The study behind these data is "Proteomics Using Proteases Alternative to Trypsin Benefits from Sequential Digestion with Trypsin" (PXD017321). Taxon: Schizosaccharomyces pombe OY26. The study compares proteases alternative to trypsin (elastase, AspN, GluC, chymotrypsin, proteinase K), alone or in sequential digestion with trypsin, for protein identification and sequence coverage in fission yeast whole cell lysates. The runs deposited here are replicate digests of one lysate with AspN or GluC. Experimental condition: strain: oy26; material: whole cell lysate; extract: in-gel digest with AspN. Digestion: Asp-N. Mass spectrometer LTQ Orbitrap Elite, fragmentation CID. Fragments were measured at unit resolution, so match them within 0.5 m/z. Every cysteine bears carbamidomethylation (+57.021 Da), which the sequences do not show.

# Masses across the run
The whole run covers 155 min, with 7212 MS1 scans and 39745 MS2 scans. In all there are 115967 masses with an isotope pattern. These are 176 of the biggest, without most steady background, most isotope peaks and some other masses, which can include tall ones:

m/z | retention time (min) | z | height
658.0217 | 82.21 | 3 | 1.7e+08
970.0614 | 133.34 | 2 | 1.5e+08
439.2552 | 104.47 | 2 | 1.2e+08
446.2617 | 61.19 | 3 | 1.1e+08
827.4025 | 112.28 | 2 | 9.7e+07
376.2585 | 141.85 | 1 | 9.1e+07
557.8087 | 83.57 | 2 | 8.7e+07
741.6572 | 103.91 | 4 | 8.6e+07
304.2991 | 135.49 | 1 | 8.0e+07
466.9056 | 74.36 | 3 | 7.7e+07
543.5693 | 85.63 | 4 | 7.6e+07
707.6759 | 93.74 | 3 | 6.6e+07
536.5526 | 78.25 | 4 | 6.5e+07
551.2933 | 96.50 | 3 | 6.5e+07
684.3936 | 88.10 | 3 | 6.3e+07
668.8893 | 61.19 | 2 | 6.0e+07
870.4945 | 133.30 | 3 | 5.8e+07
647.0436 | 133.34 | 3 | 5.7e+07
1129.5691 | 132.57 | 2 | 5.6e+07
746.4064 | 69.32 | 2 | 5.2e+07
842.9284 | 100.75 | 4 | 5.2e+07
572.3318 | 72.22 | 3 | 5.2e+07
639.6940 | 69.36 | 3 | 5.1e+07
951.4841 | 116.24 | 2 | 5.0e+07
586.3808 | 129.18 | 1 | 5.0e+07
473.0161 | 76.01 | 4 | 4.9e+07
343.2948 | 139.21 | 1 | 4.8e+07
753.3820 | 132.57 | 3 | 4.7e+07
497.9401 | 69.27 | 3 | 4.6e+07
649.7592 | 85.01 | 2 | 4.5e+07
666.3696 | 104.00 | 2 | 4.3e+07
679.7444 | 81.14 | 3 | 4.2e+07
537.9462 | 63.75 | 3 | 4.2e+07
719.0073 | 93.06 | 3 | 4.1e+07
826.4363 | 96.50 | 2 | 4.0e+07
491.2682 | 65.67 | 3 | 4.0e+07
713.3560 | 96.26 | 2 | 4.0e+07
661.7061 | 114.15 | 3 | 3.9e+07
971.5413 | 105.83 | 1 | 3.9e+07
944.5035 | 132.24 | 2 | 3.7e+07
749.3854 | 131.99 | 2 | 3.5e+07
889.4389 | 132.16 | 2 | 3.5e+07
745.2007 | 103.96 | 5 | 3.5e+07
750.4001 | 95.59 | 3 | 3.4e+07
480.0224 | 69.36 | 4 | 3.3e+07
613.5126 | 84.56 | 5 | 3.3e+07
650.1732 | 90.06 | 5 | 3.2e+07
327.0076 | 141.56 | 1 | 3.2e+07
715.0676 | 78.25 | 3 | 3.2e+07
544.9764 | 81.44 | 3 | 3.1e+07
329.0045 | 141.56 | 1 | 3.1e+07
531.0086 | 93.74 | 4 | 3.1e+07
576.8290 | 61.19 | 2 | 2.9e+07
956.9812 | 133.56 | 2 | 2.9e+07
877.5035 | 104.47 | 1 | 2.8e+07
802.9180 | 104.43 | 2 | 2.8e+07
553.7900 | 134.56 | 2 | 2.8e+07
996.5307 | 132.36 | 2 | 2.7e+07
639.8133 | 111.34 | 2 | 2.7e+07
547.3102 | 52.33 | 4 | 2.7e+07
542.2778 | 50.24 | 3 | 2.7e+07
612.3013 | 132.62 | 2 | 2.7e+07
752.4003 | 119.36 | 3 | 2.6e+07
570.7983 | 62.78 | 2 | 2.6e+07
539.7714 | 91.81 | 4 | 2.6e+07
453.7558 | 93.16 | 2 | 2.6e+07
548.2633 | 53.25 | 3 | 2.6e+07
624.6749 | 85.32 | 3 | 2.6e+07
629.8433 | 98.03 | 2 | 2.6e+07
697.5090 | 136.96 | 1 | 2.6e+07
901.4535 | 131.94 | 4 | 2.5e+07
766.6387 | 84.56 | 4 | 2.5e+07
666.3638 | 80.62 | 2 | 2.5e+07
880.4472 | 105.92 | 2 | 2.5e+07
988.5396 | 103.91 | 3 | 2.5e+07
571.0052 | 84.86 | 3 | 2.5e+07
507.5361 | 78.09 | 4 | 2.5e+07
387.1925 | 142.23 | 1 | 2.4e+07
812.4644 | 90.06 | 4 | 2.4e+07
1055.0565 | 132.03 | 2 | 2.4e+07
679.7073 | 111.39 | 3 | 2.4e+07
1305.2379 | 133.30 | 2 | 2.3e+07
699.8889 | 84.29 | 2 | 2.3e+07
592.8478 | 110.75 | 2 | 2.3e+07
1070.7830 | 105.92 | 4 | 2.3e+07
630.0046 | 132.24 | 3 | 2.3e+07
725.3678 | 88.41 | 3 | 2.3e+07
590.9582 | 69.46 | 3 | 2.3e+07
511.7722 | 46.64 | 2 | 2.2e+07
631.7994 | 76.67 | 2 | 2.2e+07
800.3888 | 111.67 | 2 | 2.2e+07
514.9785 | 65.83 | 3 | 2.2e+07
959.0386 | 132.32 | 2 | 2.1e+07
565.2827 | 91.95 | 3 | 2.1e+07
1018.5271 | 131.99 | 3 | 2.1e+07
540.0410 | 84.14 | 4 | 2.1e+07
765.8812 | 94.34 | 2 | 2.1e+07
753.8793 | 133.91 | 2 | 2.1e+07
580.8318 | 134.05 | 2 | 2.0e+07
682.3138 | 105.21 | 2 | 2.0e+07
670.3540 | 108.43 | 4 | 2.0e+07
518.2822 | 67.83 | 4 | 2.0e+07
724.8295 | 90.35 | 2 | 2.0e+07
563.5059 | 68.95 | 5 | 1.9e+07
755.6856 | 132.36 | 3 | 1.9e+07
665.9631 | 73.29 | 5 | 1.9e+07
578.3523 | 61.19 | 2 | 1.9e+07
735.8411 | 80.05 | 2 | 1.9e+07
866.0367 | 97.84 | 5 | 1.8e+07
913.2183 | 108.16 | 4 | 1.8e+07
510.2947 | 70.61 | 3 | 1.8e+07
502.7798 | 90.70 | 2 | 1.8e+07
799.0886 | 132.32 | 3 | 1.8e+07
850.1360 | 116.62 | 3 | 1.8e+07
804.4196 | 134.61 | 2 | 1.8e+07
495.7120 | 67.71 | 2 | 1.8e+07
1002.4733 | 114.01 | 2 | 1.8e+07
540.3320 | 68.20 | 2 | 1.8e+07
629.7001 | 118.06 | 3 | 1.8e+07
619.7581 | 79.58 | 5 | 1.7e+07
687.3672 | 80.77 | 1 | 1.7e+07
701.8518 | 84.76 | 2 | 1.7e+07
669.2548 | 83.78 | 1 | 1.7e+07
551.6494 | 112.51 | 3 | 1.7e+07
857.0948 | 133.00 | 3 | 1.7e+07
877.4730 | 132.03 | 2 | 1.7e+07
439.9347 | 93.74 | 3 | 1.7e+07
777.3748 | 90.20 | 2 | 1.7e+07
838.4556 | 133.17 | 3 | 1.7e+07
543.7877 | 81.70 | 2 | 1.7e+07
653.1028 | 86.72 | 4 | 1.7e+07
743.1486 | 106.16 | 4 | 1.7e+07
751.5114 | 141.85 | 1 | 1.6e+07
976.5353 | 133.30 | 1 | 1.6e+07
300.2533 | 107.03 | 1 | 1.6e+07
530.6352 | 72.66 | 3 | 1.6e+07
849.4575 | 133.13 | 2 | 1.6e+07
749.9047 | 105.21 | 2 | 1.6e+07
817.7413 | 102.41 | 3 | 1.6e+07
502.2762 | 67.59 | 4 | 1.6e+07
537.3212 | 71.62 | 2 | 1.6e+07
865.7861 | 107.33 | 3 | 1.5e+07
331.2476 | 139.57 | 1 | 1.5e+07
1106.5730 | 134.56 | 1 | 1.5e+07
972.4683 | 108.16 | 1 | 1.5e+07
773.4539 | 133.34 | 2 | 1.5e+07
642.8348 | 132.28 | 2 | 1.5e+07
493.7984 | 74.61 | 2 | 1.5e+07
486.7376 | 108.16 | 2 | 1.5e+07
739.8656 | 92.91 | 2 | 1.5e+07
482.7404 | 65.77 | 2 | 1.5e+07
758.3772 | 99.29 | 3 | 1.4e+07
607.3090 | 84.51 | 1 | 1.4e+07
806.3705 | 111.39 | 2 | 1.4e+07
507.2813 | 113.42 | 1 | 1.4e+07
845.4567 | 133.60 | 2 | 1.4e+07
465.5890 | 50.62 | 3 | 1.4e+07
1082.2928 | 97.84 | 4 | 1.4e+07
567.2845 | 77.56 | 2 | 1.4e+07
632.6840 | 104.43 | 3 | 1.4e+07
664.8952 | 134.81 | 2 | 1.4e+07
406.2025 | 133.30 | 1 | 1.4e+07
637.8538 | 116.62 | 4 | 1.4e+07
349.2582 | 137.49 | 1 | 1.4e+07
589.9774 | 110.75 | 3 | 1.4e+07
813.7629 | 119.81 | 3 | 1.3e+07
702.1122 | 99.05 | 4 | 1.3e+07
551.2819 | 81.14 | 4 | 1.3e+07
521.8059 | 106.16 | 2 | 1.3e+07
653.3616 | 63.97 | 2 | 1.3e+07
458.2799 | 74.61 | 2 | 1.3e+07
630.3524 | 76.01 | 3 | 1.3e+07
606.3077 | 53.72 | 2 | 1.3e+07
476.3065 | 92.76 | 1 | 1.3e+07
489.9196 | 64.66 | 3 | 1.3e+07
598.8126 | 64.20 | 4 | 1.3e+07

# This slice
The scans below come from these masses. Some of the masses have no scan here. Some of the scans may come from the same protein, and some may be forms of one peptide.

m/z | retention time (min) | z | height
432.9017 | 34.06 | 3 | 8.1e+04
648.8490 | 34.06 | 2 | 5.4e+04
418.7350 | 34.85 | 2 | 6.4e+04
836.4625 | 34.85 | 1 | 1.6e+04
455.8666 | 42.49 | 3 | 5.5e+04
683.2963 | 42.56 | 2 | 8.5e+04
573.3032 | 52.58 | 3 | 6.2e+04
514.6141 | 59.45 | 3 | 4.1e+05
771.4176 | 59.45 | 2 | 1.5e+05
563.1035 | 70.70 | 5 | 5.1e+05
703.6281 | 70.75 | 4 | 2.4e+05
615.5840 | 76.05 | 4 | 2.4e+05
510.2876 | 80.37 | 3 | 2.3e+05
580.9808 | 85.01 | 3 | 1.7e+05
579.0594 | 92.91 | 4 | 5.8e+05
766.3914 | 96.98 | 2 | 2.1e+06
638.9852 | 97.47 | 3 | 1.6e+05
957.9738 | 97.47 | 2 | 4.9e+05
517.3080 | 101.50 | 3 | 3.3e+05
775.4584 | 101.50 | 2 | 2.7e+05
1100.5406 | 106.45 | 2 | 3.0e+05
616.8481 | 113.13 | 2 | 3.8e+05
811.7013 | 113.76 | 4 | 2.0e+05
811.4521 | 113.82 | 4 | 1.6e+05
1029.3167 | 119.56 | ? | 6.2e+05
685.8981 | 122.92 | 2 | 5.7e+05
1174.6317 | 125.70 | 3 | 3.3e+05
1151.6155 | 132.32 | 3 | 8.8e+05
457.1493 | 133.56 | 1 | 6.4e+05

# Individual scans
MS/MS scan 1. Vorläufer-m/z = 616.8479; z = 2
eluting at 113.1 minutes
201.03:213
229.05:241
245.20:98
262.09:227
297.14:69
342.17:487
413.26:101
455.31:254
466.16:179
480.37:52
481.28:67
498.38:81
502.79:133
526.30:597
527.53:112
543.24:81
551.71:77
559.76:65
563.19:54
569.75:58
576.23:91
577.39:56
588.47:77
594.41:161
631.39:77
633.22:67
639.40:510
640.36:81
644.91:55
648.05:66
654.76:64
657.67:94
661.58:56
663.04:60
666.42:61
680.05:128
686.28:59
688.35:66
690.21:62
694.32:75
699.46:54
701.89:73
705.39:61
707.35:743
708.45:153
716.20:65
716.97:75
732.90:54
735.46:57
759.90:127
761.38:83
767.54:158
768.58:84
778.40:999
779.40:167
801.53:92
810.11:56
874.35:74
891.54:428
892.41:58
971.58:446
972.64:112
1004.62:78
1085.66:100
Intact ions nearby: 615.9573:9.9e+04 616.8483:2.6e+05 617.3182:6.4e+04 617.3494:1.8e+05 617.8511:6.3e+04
Annotated peaks:
201.03: a2
229.05: b2
262.09: y2
342.17: b3
455.31: b4
466.16: y4
502.79: y9++
526.30: b5
576.23: y5-H2O
594.41: y5
639.40: b6
640.36: b6 13C
707.35: y6
708.45: y6 13C
761.38: y7-NH3
767.54: b7
768.58: b7 13C
778.40: y7
779.40: y7 13C
891.54: y8
892.41: y8 13C
971.58: b9
972.64: b9 13C
1004.62: y9
1085.66: b10
Leading candidate: DLLLAIKGFNE (near certain)

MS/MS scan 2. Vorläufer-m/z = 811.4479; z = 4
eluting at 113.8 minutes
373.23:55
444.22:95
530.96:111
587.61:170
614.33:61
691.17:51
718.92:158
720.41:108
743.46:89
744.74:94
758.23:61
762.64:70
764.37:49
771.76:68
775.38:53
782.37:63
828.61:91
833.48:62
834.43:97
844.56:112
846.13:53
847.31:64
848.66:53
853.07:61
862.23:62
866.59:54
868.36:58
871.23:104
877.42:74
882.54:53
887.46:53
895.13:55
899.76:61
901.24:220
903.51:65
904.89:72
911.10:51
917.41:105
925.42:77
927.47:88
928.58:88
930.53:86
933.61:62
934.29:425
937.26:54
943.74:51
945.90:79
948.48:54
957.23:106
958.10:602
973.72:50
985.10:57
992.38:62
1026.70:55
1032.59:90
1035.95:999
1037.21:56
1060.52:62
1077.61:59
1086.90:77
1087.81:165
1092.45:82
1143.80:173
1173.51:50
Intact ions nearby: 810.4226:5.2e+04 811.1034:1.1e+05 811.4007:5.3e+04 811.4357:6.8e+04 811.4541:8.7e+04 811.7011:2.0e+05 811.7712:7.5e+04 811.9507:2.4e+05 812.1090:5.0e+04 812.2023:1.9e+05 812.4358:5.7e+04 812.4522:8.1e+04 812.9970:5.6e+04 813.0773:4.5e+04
Annotated peaks:
373.23: y3
444.22: y4
530.96: b10++
587.61: b11++
614.33: y6
720.41: b7
743.46: y7
833.48: b8
834.43: b23+++
844.56: y8
901.24: b25+++ or b17++
930.53: y17++
934.29: b26+++
1032.59: a10
1035.95: y19++
1060.52: b10
1092.45: y20++
1143.80: b21++
Leading candidate: DPTVHGIIVQLPLPAHINEQIITEAVAPEK (near certain)

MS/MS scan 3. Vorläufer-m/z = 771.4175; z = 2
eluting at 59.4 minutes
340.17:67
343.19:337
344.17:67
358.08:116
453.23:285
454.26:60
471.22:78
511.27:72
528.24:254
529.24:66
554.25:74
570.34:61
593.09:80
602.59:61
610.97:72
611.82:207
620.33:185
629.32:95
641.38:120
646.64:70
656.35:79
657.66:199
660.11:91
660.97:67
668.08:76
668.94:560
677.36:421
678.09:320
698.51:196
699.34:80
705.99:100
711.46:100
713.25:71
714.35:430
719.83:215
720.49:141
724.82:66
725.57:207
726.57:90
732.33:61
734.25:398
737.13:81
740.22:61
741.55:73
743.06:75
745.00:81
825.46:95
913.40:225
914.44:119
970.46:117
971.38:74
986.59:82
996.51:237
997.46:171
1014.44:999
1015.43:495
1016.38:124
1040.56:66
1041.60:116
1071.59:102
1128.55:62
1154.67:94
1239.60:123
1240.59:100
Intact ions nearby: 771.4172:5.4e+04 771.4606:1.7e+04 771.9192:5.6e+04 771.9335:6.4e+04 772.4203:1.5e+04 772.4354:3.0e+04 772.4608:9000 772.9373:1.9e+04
Annotated peaks:
340.17: b3-H2O
358.08: b3
453.23: b4-H2O
454.26: b4-H2O 13C
471.22: b4
511.27: y5-NH3
528.24: y5
529.24: y5 13C
620.33: b11++
629.32: y6
677.36: b12++
714.35: y13++
913.40: b8
914.44: b8 13C
996.51: b9-H2O
1014.44: b9
1015.43: b9 13C
1071.59: y10
1239.60: b11
1240.59: b11 13C
Leading candidate: DIEIARSQTPKNIG (near certain)

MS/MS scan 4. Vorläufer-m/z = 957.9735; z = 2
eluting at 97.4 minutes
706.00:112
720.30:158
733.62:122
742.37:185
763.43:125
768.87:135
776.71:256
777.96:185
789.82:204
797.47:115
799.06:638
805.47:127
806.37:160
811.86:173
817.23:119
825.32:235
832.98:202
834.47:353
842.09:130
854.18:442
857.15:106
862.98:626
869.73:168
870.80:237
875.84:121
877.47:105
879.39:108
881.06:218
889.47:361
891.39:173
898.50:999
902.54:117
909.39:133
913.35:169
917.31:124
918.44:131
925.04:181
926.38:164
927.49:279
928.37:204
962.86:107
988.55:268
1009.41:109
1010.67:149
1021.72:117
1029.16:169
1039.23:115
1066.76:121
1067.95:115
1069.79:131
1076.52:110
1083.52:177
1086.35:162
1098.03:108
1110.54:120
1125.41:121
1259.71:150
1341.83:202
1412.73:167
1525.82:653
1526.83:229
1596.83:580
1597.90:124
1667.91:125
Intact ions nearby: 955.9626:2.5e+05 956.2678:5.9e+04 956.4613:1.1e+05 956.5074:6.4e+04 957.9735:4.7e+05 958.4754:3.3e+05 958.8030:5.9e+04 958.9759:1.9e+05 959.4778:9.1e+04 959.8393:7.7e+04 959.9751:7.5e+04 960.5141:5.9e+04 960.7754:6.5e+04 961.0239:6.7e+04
Annotated peaks:
799.06: b15++
834.47: b16++
857.15: y17++
862.98: b17++
898.50: b18++
909.39: b9-H2O
927.49: b9
928.37: b9 13C
988.55: y10
1083.52: b10
1259.71: y13
1412.73: b13
1525.82: b14
1526.83: b14 13C
1596.83: b15
1667.91: b16
Leading candidate: DSPNEISAIREEALAAGAT (near certain)

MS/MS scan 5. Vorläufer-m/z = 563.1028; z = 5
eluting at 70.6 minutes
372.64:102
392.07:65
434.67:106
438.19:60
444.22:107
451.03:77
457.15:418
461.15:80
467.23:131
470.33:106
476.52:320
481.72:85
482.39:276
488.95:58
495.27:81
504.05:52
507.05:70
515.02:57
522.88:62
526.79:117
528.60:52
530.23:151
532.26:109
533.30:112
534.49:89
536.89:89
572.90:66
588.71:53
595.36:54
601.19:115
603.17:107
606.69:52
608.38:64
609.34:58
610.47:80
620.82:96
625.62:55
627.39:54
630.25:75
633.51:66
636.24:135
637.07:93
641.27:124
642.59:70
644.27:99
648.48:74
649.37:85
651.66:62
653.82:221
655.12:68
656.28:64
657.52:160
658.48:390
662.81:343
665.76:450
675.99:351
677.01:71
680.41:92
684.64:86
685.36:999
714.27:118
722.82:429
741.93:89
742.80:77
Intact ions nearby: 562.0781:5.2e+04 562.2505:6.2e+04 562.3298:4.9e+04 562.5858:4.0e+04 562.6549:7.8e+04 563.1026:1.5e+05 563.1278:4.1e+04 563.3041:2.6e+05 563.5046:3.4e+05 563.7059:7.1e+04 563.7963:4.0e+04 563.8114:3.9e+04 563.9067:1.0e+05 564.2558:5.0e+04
Annotated peaks:
457.15: y12+++ or y8++
532.26: b4
608.38: y5
665.76: b11++
722.82: b12++
741.93: y13++
Leading candidate: DRFLRKITIGENPTEKGFTRQTGF (very likely)

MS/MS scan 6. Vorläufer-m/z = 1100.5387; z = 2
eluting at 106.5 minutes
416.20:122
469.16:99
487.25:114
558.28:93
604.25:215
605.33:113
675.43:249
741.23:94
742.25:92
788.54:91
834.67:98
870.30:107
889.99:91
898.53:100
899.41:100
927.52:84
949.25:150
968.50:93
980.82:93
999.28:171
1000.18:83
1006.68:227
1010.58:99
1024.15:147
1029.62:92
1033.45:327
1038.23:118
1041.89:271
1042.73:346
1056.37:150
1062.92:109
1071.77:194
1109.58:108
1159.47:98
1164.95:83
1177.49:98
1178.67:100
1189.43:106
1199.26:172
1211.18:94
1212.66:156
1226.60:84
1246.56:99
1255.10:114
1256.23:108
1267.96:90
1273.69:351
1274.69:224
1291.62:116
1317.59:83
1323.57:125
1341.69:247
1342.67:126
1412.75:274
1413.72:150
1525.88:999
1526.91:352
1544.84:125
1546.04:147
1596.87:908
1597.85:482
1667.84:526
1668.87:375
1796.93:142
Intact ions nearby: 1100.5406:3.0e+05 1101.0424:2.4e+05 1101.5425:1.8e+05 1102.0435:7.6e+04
Against scan 4, this peptide measures about 285.13 Da heavier. Recurring here: that scan's b9, b13, b14, b15, b16, b16++ and b18++. Shifted by that mass: that scan's y10 to 1273.69 (y13 here), y13 to 1544.84 (y16 here).
Annotated peaks:
604.25: y7
605.33: y7 13C
675.43: y8
788.54: y9
834.67: b16++
898.53: b18++
927.52: b9
949.25: b19++
1006.68: b20++
1212.66: b11
1273.69: y13
1274.69: y13 13C
1341.69: b12
1342.67: b12 13C
1412.75: b13
1413.72: b13 13C
1525.88: b14
1526.91: b14 13C
1544.84: y16
1596.87: b15
1597.85: b15 13C
1667.84: b16
1668.87: b16 13C
Leading candidate: DSPNEISAIREEALAAGATDAV (near certain)

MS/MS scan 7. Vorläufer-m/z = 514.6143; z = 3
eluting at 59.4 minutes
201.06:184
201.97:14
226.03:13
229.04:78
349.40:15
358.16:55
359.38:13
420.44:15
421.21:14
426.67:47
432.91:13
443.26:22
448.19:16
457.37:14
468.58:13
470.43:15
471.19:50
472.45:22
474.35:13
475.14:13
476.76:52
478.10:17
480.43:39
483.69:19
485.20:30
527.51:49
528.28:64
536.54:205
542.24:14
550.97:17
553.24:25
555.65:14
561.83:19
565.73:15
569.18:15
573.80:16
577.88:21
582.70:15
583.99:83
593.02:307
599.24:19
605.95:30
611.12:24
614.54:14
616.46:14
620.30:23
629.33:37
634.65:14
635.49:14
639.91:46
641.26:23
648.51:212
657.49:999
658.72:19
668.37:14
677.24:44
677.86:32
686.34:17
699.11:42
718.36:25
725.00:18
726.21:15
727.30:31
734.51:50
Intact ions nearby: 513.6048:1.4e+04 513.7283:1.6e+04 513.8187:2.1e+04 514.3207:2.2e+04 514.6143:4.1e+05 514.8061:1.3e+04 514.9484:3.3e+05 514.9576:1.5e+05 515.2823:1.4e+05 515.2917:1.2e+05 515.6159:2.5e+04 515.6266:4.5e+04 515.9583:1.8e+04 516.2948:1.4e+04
The same neutral mass as scan 3, at another charge and at about the same time. The peaks in common include that scan's b3, b4, b11++, b12++, y5 and y6.
Annotated peaks:
201.06: a2
229.04: b2
358.16: b3
443.26: a4
471.19: b4
528.28: y5
536.54: y10++
583.99: y11-H2O++
593.02: y11++
620.30: b11++
629.33: y6
648.51: y12-H2O++
657.49: y12++
677.24: b12++
Leading candidate: DIEIARSQTPKNIG (near certain)

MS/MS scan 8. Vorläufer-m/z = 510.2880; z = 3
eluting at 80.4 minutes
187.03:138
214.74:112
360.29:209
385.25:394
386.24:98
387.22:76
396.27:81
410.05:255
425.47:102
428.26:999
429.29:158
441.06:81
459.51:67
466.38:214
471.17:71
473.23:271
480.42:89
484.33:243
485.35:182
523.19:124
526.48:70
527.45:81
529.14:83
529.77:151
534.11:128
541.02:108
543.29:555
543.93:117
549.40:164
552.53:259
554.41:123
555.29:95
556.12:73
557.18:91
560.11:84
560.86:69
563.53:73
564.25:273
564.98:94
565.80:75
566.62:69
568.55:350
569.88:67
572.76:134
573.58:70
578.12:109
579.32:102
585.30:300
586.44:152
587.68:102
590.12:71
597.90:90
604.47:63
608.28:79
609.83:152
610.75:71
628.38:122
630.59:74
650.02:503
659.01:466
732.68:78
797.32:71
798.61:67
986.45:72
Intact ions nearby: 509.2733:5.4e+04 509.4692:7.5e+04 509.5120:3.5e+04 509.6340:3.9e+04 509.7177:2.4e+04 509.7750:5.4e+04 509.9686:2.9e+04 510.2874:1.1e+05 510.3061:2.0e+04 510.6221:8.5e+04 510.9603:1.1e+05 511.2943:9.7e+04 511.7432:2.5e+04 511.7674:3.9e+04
Annotated peaks:
385.25: y3
386.24: y3 13C
396.27: b4-H2O
473.23: b9++
484.33: y4
523.19: b10++ or y9++
572.76: b11++
585.30: y5
586.44: y5 13C
797.32: b8
Leading candidate: DLKGAPTNFTVPIR (very likely)

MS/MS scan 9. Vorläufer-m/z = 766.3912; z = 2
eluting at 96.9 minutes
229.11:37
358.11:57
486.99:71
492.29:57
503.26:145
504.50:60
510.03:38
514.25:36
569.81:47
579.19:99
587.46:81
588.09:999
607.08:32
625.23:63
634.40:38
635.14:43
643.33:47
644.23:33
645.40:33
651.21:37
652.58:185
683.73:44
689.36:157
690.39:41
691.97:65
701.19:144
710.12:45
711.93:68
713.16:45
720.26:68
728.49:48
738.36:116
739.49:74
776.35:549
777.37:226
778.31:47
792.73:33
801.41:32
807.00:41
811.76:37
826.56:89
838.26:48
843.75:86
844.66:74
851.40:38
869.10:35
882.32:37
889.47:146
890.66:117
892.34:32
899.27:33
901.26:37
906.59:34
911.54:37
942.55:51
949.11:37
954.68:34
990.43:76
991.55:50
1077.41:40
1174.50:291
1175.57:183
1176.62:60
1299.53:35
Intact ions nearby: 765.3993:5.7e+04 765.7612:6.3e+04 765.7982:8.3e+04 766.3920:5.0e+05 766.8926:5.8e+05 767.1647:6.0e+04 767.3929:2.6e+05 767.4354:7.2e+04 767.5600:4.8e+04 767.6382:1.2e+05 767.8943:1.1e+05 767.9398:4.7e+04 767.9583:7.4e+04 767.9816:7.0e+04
Annotated peaks:
229.11: b2
358.11: b3
503.26: y4
514.25: a5
588.09: y10++
625.23: b6-H2O
643.33: b6
652.58: y11++
689.36: y5
690.39: y5 13C
738.36: b7-H2O
776.35: y6
777.37: y6 13C
889.47: y7
990.43: y8
991.55: y8 13C
1174.50: y10
1175.57: y10 13C
1299.53: b11
Leading candidate: DIEPSTISWNRTL (near certain)

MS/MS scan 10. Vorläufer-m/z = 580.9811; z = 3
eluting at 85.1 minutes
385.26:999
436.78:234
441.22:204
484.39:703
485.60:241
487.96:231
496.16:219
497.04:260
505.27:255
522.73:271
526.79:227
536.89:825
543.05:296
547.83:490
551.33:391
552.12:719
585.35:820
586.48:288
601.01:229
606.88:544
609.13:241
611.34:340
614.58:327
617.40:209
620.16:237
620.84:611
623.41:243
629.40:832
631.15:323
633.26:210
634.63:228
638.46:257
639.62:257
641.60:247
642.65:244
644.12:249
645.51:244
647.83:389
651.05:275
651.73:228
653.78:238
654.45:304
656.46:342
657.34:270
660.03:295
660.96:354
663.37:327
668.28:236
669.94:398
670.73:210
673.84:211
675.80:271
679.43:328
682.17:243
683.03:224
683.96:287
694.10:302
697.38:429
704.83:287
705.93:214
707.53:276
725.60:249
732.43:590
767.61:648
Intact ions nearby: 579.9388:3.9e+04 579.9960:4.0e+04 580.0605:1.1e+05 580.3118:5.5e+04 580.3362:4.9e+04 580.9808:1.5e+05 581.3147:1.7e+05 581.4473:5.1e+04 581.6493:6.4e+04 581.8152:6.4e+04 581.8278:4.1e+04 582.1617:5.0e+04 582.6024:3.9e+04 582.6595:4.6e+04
Compared with scan 8, the neutral mass is about 212.08 Da heavier. The peaks in common include that scan's y3, y4 and y5.
Annotated peaks:
385.26: y3
441.22: b4
484.39: y4
505.27: b10++
585.35: y5
586.48: y5 13C
629.40: b12++
651.05: y12++
697.38: b7
707.53: y13++
732.43: y6
Leading candidate: DPDLKGAPTNFTVPIR (near certain)

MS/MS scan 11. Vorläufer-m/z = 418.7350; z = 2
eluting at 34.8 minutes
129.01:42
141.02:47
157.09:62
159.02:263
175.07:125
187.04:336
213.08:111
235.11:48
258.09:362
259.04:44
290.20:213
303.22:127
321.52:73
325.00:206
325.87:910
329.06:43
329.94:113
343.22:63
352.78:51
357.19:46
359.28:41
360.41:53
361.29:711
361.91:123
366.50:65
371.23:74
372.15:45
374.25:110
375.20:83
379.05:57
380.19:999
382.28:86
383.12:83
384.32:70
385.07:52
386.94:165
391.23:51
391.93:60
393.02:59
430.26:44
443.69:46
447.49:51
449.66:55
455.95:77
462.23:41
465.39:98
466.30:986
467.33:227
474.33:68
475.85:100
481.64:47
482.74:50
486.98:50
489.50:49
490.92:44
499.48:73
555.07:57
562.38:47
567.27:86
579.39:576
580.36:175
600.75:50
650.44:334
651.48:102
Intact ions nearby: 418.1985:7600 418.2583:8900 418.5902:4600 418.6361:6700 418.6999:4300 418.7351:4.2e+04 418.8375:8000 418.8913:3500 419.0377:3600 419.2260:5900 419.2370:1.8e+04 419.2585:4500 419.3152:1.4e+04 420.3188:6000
Annotated peaks:
157.09: y1-H2O
159.02: a2
175.07: y1
187.04: b2
258.09: b3
290.20: y4++
303.22: y2
325.87: y5++
343.22: a4
361.29: y6++
371.23: b4
466.30: y3
467.33: y3 13C
562.38: y4-NH3
579.39: y4
580.36: y4 13C
650.44: y5
651.48: y5 13C
Leading candidate: DAALYKR (near certain)

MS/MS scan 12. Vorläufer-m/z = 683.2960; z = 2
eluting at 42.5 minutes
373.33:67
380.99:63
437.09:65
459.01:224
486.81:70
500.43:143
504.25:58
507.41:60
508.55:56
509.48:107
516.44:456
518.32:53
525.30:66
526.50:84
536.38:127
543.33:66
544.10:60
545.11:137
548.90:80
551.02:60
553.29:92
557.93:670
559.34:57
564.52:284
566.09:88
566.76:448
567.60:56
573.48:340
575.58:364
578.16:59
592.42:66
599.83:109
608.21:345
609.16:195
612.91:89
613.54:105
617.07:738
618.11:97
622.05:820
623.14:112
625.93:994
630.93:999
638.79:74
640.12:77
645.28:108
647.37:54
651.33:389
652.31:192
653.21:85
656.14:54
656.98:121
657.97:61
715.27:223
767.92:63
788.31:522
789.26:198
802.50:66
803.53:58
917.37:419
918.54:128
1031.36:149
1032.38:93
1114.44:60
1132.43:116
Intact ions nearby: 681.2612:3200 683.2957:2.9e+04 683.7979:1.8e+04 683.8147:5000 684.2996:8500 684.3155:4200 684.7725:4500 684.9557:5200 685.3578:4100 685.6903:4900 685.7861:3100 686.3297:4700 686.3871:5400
Annotated peaks:
504.25: b4
516.44: b8++
575.58: y9++
578.16: y5
625.93: y10++
630.93: b10++
651.33: b5
652.31: b5 13C
715.27: y6
788.31: b6
789.26: b6 13C
917.37: b7
918.54: b7 13C
1031.36: b8
1032.38: b8 13C
1114.44: b9-H2O
1132.43: b9
Leading candidate: DTRMFHENTQS (near certain)

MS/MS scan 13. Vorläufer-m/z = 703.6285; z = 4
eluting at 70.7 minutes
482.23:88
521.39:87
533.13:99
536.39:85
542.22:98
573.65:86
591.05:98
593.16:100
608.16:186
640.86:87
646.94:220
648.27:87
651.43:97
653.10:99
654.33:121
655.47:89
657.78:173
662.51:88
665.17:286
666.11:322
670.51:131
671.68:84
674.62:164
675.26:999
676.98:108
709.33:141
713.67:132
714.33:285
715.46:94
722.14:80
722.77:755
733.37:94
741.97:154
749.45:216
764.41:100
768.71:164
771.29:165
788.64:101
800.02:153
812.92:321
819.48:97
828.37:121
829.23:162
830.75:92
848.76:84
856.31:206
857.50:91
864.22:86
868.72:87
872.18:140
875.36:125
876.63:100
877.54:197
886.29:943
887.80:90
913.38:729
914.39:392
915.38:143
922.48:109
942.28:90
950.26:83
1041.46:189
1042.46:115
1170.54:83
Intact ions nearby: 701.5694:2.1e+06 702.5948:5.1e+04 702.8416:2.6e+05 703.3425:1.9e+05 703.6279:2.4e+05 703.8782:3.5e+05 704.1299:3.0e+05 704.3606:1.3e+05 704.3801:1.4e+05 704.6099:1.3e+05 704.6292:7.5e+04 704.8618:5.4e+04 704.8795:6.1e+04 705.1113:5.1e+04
The same neutral mass as scan 5, in a different charge state and at about the same time. Recurring here: that scan's b12++, y5 and y13++.
Annotated peaks:
521.39: y9++
608.16: y5
666.11: y18+++
709.33: y6
722.77: b12++
741.97: y13++
812.92: b14-H2O++ or b14-NH3++
856.31: y7
857.50: y7 13C
886.29: b15++
913.38: y8
914.39: y8 13C
1041.46: y9
1042.46: y9 13C
1170.54: y10
Leading candidate: DRFLRKITIGENPTEKGFTRQTGF (near certain)

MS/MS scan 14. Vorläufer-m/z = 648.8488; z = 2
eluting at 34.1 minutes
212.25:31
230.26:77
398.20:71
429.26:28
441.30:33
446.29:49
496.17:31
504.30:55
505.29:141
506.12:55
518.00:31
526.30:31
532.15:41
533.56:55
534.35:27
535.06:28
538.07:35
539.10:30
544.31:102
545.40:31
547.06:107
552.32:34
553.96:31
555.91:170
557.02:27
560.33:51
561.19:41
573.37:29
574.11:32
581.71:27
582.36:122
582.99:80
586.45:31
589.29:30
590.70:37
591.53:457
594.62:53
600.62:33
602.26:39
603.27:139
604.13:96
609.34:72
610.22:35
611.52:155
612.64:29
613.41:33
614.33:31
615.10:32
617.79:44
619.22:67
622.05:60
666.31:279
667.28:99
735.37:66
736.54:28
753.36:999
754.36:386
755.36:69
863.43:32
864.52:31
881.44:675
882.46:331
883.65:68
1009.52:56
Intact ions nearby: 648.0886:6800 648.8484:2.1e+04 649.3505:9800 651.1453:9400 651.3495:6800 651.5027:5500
Annotated peaks:
398.20: b4-H2O
429.26: y4-NH3
446.29: y4
505.29: y9++
526.30: b5-H2O
544.31: b5
545.40: b5 13C
547.06: y10-H2O++
555.91: y10++
582.36: y11-H2O++
591.53: y11++
603.27: a6 or b11-NH3++
609.34: y5
610.22: y5 13C
611.52: b11++
666.31: y6
667.28: y6 13C
735.37: y7-H2O
736.54: y7-H2O 13C
753.36: y7
754.36: y7 13C
863.43: y8-H2O
881.44: y8
882.46: y8 13C
1009.52: y9
Leading candidate: DATKKSGYRLTG (near certain)

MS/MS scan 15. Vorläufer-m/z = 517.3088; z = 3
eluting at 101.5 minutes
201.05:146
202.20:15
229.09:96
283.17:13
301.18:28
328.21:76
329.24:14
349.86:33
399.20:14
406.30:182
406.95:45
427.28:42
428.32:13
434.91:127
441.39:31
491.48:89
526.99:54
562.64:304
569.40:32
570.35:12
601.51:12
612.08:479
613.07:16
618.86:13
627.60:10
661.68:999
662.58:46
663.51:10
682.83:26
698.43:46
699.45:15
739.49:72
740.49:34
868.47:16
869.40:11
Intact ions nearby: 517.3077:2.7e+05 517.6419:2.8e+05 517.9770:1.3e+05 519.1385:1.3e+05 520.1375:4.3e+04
Annotated peaks:
201.05: a2 or y2-NH3
229.09: b2
301.18: y5++
328.21: b3
349.86: y6++
406.30: y7++
427.28: b4
428.32: b4 13C
434.91: y8++
441.39: y13+++
491.48: y9++
526.99: y10++
562.64: y11++
569.40: b6
570.35: b6 13C
612.08: y12++
661.68: y13++
698.43: y6
699.45: y6 13C
739.49: b8
740.49: b8 13C
Leading candidate: DIVVAAIGIPHFVKA (near certain)

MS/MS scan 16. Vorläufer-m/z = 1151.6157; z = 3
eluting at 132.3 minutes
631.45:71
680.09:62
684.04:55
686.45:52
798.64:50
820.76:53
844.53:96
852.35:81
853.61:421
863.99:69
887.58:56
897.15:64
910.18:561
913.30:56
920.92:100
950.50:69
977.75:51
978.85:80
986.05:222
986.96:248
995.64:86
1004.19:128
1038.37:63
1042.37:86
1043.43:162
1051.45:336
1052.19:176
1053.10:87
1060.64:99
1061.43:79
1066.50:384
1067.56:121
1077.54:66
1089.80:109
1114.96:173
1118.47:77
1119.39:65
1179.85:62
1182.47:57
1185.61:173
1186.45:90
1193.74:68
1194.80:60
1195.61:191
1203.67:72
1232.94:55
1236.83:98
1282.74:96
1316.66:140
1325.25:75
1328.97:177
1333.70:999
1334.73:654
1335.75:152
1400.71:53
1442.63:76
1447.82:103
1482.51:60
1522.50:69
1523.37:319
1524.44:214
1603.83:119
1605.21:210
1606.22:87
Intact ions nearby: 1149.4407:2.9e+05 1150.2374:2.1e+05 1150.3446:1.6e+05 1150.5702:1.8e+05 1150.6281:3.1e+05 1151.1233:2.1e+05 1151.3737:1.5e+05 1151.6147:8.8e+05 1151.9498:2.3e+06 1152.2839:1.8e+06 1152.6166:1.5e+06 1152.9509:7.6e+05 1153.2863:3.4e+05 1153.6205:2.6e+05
Annotated peaks:
844.53: b17-H2O++
853.61: b17++
910.18: y17++ or b18++
1004.19: b20++
1051.45: b21-H2O++
1060.64: b21++
1066.50: y9
1067.56: y9 13C
1185.61: b24-NH3++ or b24-H2O++
1236.83: y11
1282.74: b12
1316.66: y12-NH3
1333.70: y12
1334.73: y12 13C
1603.83: y31++
Leading candidate: DMRLSAGAGFIYPLAAAISTIPGLPTKPAYYNI (very likely)

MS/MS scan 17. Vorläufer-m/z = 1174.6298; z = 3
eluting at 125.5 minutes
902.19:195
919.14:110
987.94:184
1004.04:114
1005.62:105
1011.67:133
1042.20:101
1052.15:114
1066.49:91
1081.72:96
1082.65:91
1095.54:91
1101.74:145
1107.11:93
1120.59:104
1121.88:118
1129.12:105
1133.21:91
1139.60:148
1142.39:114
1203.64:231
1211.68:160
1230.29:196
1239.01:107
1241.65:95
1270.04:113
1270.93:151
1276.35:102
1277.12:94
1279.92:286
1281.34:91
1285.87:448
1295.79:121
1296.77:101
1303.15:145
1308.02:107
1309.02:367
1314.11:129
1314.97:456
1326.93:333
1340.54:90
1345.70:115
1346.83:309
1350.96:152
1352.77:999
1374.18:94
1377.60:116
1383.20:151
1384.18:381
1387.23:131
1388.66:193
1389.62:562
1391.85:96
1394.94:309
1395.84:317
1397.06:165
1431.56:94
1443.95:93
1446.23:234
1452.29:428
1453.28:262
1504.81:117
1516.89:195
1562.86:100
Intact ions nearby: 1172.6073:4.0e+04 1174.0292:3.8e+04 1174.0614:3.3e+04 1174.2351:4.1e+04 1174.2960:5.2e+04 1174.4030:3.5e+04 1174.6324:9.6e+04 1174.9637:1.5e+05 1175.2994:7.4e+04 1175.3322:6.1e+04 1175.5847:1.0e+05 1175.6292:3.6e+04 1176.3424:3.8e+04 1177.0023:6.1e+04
Annotated peaks:
1295.79: b25++
1391.85: y28++
1395.84: b27++
1452.29: b28++
Leading candidate: DAIKPTLM[Oxidation]QTLEGTPALVHAGPFANISIGASSILA as its M+1 isotope (likely)

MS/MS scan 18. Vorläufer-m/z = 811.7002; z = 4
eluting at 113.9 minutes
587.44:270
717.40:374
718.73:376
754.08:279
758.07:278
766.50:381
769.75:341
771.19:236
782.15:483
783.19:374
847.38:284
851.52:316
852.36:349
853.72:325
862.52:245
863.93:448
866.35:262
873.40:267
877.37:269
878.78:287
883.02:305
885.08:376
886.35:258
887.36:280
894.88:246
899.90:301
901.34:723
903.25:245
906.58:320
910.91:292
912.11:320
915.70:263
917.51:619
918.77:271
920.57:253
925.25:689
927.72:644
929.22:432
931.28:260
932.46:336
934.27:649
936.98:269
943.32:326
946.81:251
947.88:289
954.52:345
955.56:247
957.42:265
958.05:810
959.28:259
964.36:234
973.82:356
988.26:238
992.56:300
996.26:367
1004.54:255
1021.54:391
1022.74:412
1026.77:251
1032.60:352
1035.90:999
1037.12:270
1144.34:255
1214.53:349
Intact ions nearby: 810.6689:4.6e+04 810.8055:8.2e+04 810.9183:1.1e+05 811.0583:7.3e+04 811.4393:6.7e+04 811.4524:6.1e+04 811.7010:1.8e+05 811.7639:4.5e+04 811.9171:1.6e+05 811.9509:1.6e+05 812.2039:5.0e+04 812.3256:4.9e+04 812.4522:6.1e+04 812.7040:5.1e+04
Annotated peaks:
587.44: b11++
877.37: b24+++
932.46: b9
957.42: y9
1035.90: y19++
Leading candidate: DPTVHGIIVQLPLPAHINEQIITEAVAPEK as its M+1 isotope (long shot)

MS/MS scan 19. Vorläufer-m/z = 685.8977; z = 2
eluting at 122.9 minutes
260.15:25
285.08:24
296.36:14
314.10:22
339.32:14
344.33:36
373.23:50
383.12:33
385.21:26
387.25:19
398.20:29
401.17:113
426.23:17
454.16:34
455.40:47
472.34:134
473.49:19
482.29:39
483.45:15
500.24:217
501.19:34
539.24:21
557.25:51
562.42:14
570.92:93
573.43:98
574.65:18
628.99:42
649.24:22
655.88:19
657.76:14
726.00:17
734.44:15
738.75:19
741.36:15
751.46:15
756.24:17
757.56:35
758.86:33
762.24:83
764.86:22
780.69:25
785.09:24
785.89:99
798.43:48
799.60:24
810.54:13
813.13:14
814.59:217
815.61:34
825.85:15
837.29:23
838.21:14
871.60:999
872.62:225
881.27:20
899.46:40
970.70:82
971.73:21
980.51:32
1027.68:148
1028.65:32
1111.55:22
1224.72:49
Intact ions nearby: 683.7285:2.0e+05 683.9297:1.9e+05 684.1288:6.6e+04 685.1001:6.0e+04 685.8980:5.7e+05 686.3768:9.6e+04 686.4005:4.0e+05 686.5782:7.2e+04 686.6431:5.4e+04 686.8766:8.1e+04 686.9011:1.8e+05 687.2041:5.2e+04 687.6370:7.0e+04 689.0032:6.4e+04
Annotated peaks:
260.15: y2
383.12: b4-H2O
401.17: b4
455.40: y4-NH3
472.34: y4
473.49: y4 13C
482.29: b5-H2O
483.45: b5-H2O 13C
500.24: b5
501.19: b5 13C
539.24: b6-H2O
557.25: b6
570.92: y12++
573.43: y5
757.56: y7
798.43: b9
799.60: b9 13C
814.59: y8
815.61: y8 13C
871.60: y9
872.62: y9 13C
899.46: b10
970.70: y10
971.73: y10 13C
980.51: b11-H2O
1027.68: y11
1028.65: y11 13C
1111.55: b12
1224.72: b13
Leading candidate: DDLGVGGALTVLLK (near certain)

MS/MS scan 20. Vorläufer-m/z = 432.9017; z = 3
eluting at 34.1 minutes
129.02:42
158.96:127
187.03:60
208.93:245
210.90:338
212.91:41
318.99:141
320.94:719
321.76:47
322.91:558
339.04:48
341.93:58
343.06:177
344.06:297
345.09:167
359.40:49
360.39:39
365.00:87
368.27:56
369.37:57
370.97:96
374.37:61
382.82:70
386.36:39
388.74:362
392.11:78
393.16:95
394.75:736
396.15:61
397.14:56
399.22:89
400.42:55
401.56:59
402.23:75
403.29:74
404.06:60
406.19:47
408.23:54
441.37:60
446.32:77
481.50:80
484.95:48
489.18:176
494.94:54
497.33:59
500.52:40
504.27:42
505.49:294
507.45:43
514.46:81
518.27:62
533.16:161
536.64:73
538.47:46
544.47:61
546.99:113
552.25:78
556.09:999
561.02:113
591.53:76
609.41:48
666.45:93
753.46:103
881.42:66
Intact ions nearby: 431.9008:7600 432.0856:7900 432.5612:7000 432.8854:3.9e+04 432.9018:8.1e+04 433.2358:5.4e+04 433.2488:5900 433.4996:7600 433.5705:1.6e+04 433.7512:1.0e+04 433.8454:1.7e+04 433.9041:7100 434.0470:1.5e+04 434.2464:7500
The same neutral mass as scan 14, at another charge and at about the same time. Recurring here: that scan's b5, y4, y5, y6, y7, y8, y9++ and y10++.
Annotated peaks:
158.96: a2 or y2-H2O
187.03: b2
208.93: b4++
370.97: y10+++
394.75: y11+++
399.22: b4-NH3
441.37: y8++
446.32: y4
504.27: b9++
505.49: y9++
544.47: b5
546.99: y10-H2O++
556.09: y10++
561.02: b10++
609.41: y5
666.45: y6
753.46: y7
881.42: y8
Leading candidate: DATKKSGYRLTG (near certain)

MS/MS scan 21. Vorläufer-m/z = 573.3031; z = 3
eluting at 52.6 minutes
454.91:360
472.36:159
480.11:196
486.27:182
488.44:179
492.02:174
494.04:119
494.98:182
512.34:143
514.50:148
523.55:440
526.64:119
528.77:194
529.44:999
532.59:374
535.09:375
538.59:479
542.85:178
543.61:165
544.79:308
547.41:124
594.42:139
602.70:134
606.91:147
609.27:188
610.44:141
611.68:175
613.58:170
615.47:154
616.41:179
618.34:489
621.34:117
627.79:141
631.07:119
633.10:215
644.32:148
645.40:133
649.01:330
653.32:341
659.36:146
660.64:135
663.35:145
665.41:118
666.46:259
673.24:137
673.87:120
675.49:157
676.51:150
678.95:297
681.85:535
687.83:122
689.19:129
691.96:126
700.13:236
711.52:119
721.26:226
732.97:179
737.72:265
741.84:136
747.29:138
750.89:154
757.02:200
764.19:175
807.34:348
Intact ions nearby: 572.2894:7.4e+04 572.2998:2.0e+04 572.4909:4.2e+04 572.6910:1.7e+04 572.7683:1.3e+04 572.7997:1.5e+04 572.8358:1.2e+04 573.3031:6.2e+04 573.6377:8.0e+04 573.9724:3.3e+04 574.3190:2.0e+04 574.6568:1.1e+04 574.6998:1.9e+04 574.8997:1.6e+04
Annotated peaks:
472.36: b4
538.59: b14+++
737.72: y13++
747.29: y7
807.34: b14++
Leading candidate: DEKVKELENANKTLS (near certain)

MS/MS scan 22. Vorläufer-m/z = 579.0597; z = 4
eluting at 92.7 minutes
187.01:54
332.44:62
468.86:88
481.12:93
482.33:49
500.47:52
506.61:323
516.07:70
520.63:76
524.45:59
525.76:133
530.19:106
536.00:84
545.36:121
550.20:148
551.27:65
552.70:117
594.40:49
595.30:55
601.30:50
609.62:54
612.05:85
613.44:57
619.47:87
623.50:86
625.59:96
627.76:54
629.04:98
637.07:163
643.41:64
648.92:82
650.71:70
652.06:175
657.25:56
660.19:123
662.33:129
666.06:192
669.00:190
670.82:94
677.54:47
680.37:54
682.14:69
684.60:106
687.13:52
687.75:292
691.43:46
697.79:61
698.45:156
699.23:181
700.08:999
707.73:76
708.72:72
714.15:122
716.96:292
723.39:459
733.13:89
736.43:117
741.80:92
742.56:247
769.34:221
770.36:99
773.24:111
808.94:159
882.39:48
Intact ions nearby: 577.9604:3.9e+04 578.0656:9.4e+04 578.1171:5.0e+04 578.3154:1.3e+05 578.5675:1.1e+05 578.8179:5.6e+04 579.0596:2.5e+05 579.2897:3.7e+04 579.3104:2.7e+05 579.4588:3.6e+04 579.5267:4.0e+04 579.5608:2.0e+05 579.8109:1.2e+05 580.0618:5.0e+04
Annotated peaks:
187.01: a2
481.12: b4
595.30: b10++
619.47: y11++
660.19: b11++
669.00: b17+++
680.37: y6-H2O
691.43: b6
698.45: y6
723.39: b18+++
769.34: y7
770.36: y7 13C
773.24: b13++
808.94: b14++
882.39: y8
Leading candidate: DVHEPIEKKIEIIAKEMYGA (near certain)

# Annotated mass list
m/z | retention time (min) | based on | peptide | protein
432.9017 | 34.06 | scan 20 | DATKKSGYRLTG | SPBC839.16
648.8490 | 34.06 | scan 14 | DATKKSGYRLTG | SPBC839.16
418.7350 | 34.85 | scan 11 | DAALYKR | SPBC839.16
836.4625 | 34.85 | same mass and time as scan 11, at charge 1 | DAALYKR | SPBC839.16
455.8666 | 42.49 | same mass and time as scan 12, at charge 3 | DTRMFHENTQS | SPBC839.16
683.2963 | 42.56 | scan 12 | DTRMFHENTQS | SPBC839.16
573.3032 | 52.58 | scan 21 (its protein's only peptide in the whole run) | DEKVKELENANKTLS | SPBC365.11 (rests on one peptide)
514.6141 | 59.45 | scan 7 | DIEIARSQTPKNIG | SPBC839.16
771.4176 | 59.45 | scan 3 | DIEIARSQTPKNIG | SPBC839.16
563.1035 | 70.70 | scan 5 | DRFLRKITIGENPTEKGFTRQTGF | SPBC839.16
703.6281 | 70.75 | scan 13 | DRFLRKITIGENPTEKGFTRQTGF | SPBC839.16
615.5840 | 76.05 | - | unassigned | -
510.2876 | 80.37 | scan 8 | DLKGAPTNFTVPIR | SPBC839.16
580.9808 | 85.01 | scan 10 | DPDLKGAPTNFTVPIR | SPBC839.16
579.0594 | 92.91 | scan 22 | DVHEPIEKKIEIIAKEMYGA | SPBC839.16
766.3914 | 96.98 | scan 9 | DIEPSTISWNRTL | SPBC839.16
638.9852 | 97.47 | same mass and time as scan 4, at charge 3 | DSPNEISAIREEALAAGAT | SPBC839.16
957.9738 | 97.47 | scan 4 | DSPNEISAIREEALAAGAT | SPBC839.16
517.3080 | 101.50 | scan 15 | DIVVAAIGIPHFVKA | SPBC839.16
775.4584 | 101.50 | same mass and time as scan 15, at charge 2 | DIVVAAIGIPHFVKA | SPBC839.16
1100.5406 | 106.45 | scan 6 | DSPNEISAIREEALAAGATDAV | SPBC839.16
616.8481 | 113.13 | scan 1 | DLLLAIKGFNE | SPBC839.16
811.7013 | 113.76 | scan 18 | DPTVHGIIVQLPLPAHINEQIITEAVAPEK as its M+1 isotope (only a guess) | SPBC839.16, if the peptide is right
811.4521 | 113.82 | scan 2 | DPTVHGIIVQLPLPAHINEQIITEAVAPEK | SPBC839.16
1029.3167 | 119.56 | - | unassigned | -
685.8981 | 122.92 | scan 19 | DDLGVGGALTVLLK | SPBC839.16
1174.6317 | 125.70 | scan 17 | DAIKPTLM[Oxidation]QTLEGTPALVHAGPFANISIGASSILA as its M+1 isotope (uncertain) | SPBC839.16, if the peptide is right
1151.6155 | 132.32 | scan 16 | DMRLSAGAGFIYPLAAAISTIPGLPTKPAYYNI | SPBC839.16
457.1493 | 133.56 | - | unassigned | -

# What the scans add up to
- Scans 1, 2, 3, 4, 5, 6, 7, 8, 9, 10, 11, 12, 13, 14, 15, 16, 19, 20 and 22: 16 peptides of C-1-tetrahydrofolate synthase, cytoplasmic (SPBC839.16, Q8WZJ7). These scans cover residues 78-118, 206-220, 239-250, 313-326, 454-471, 515-527, 531-554, 596-609, 764-785, 820-839 and 877-925 of its 937 residues. Scans 17 and 18 may belong here too.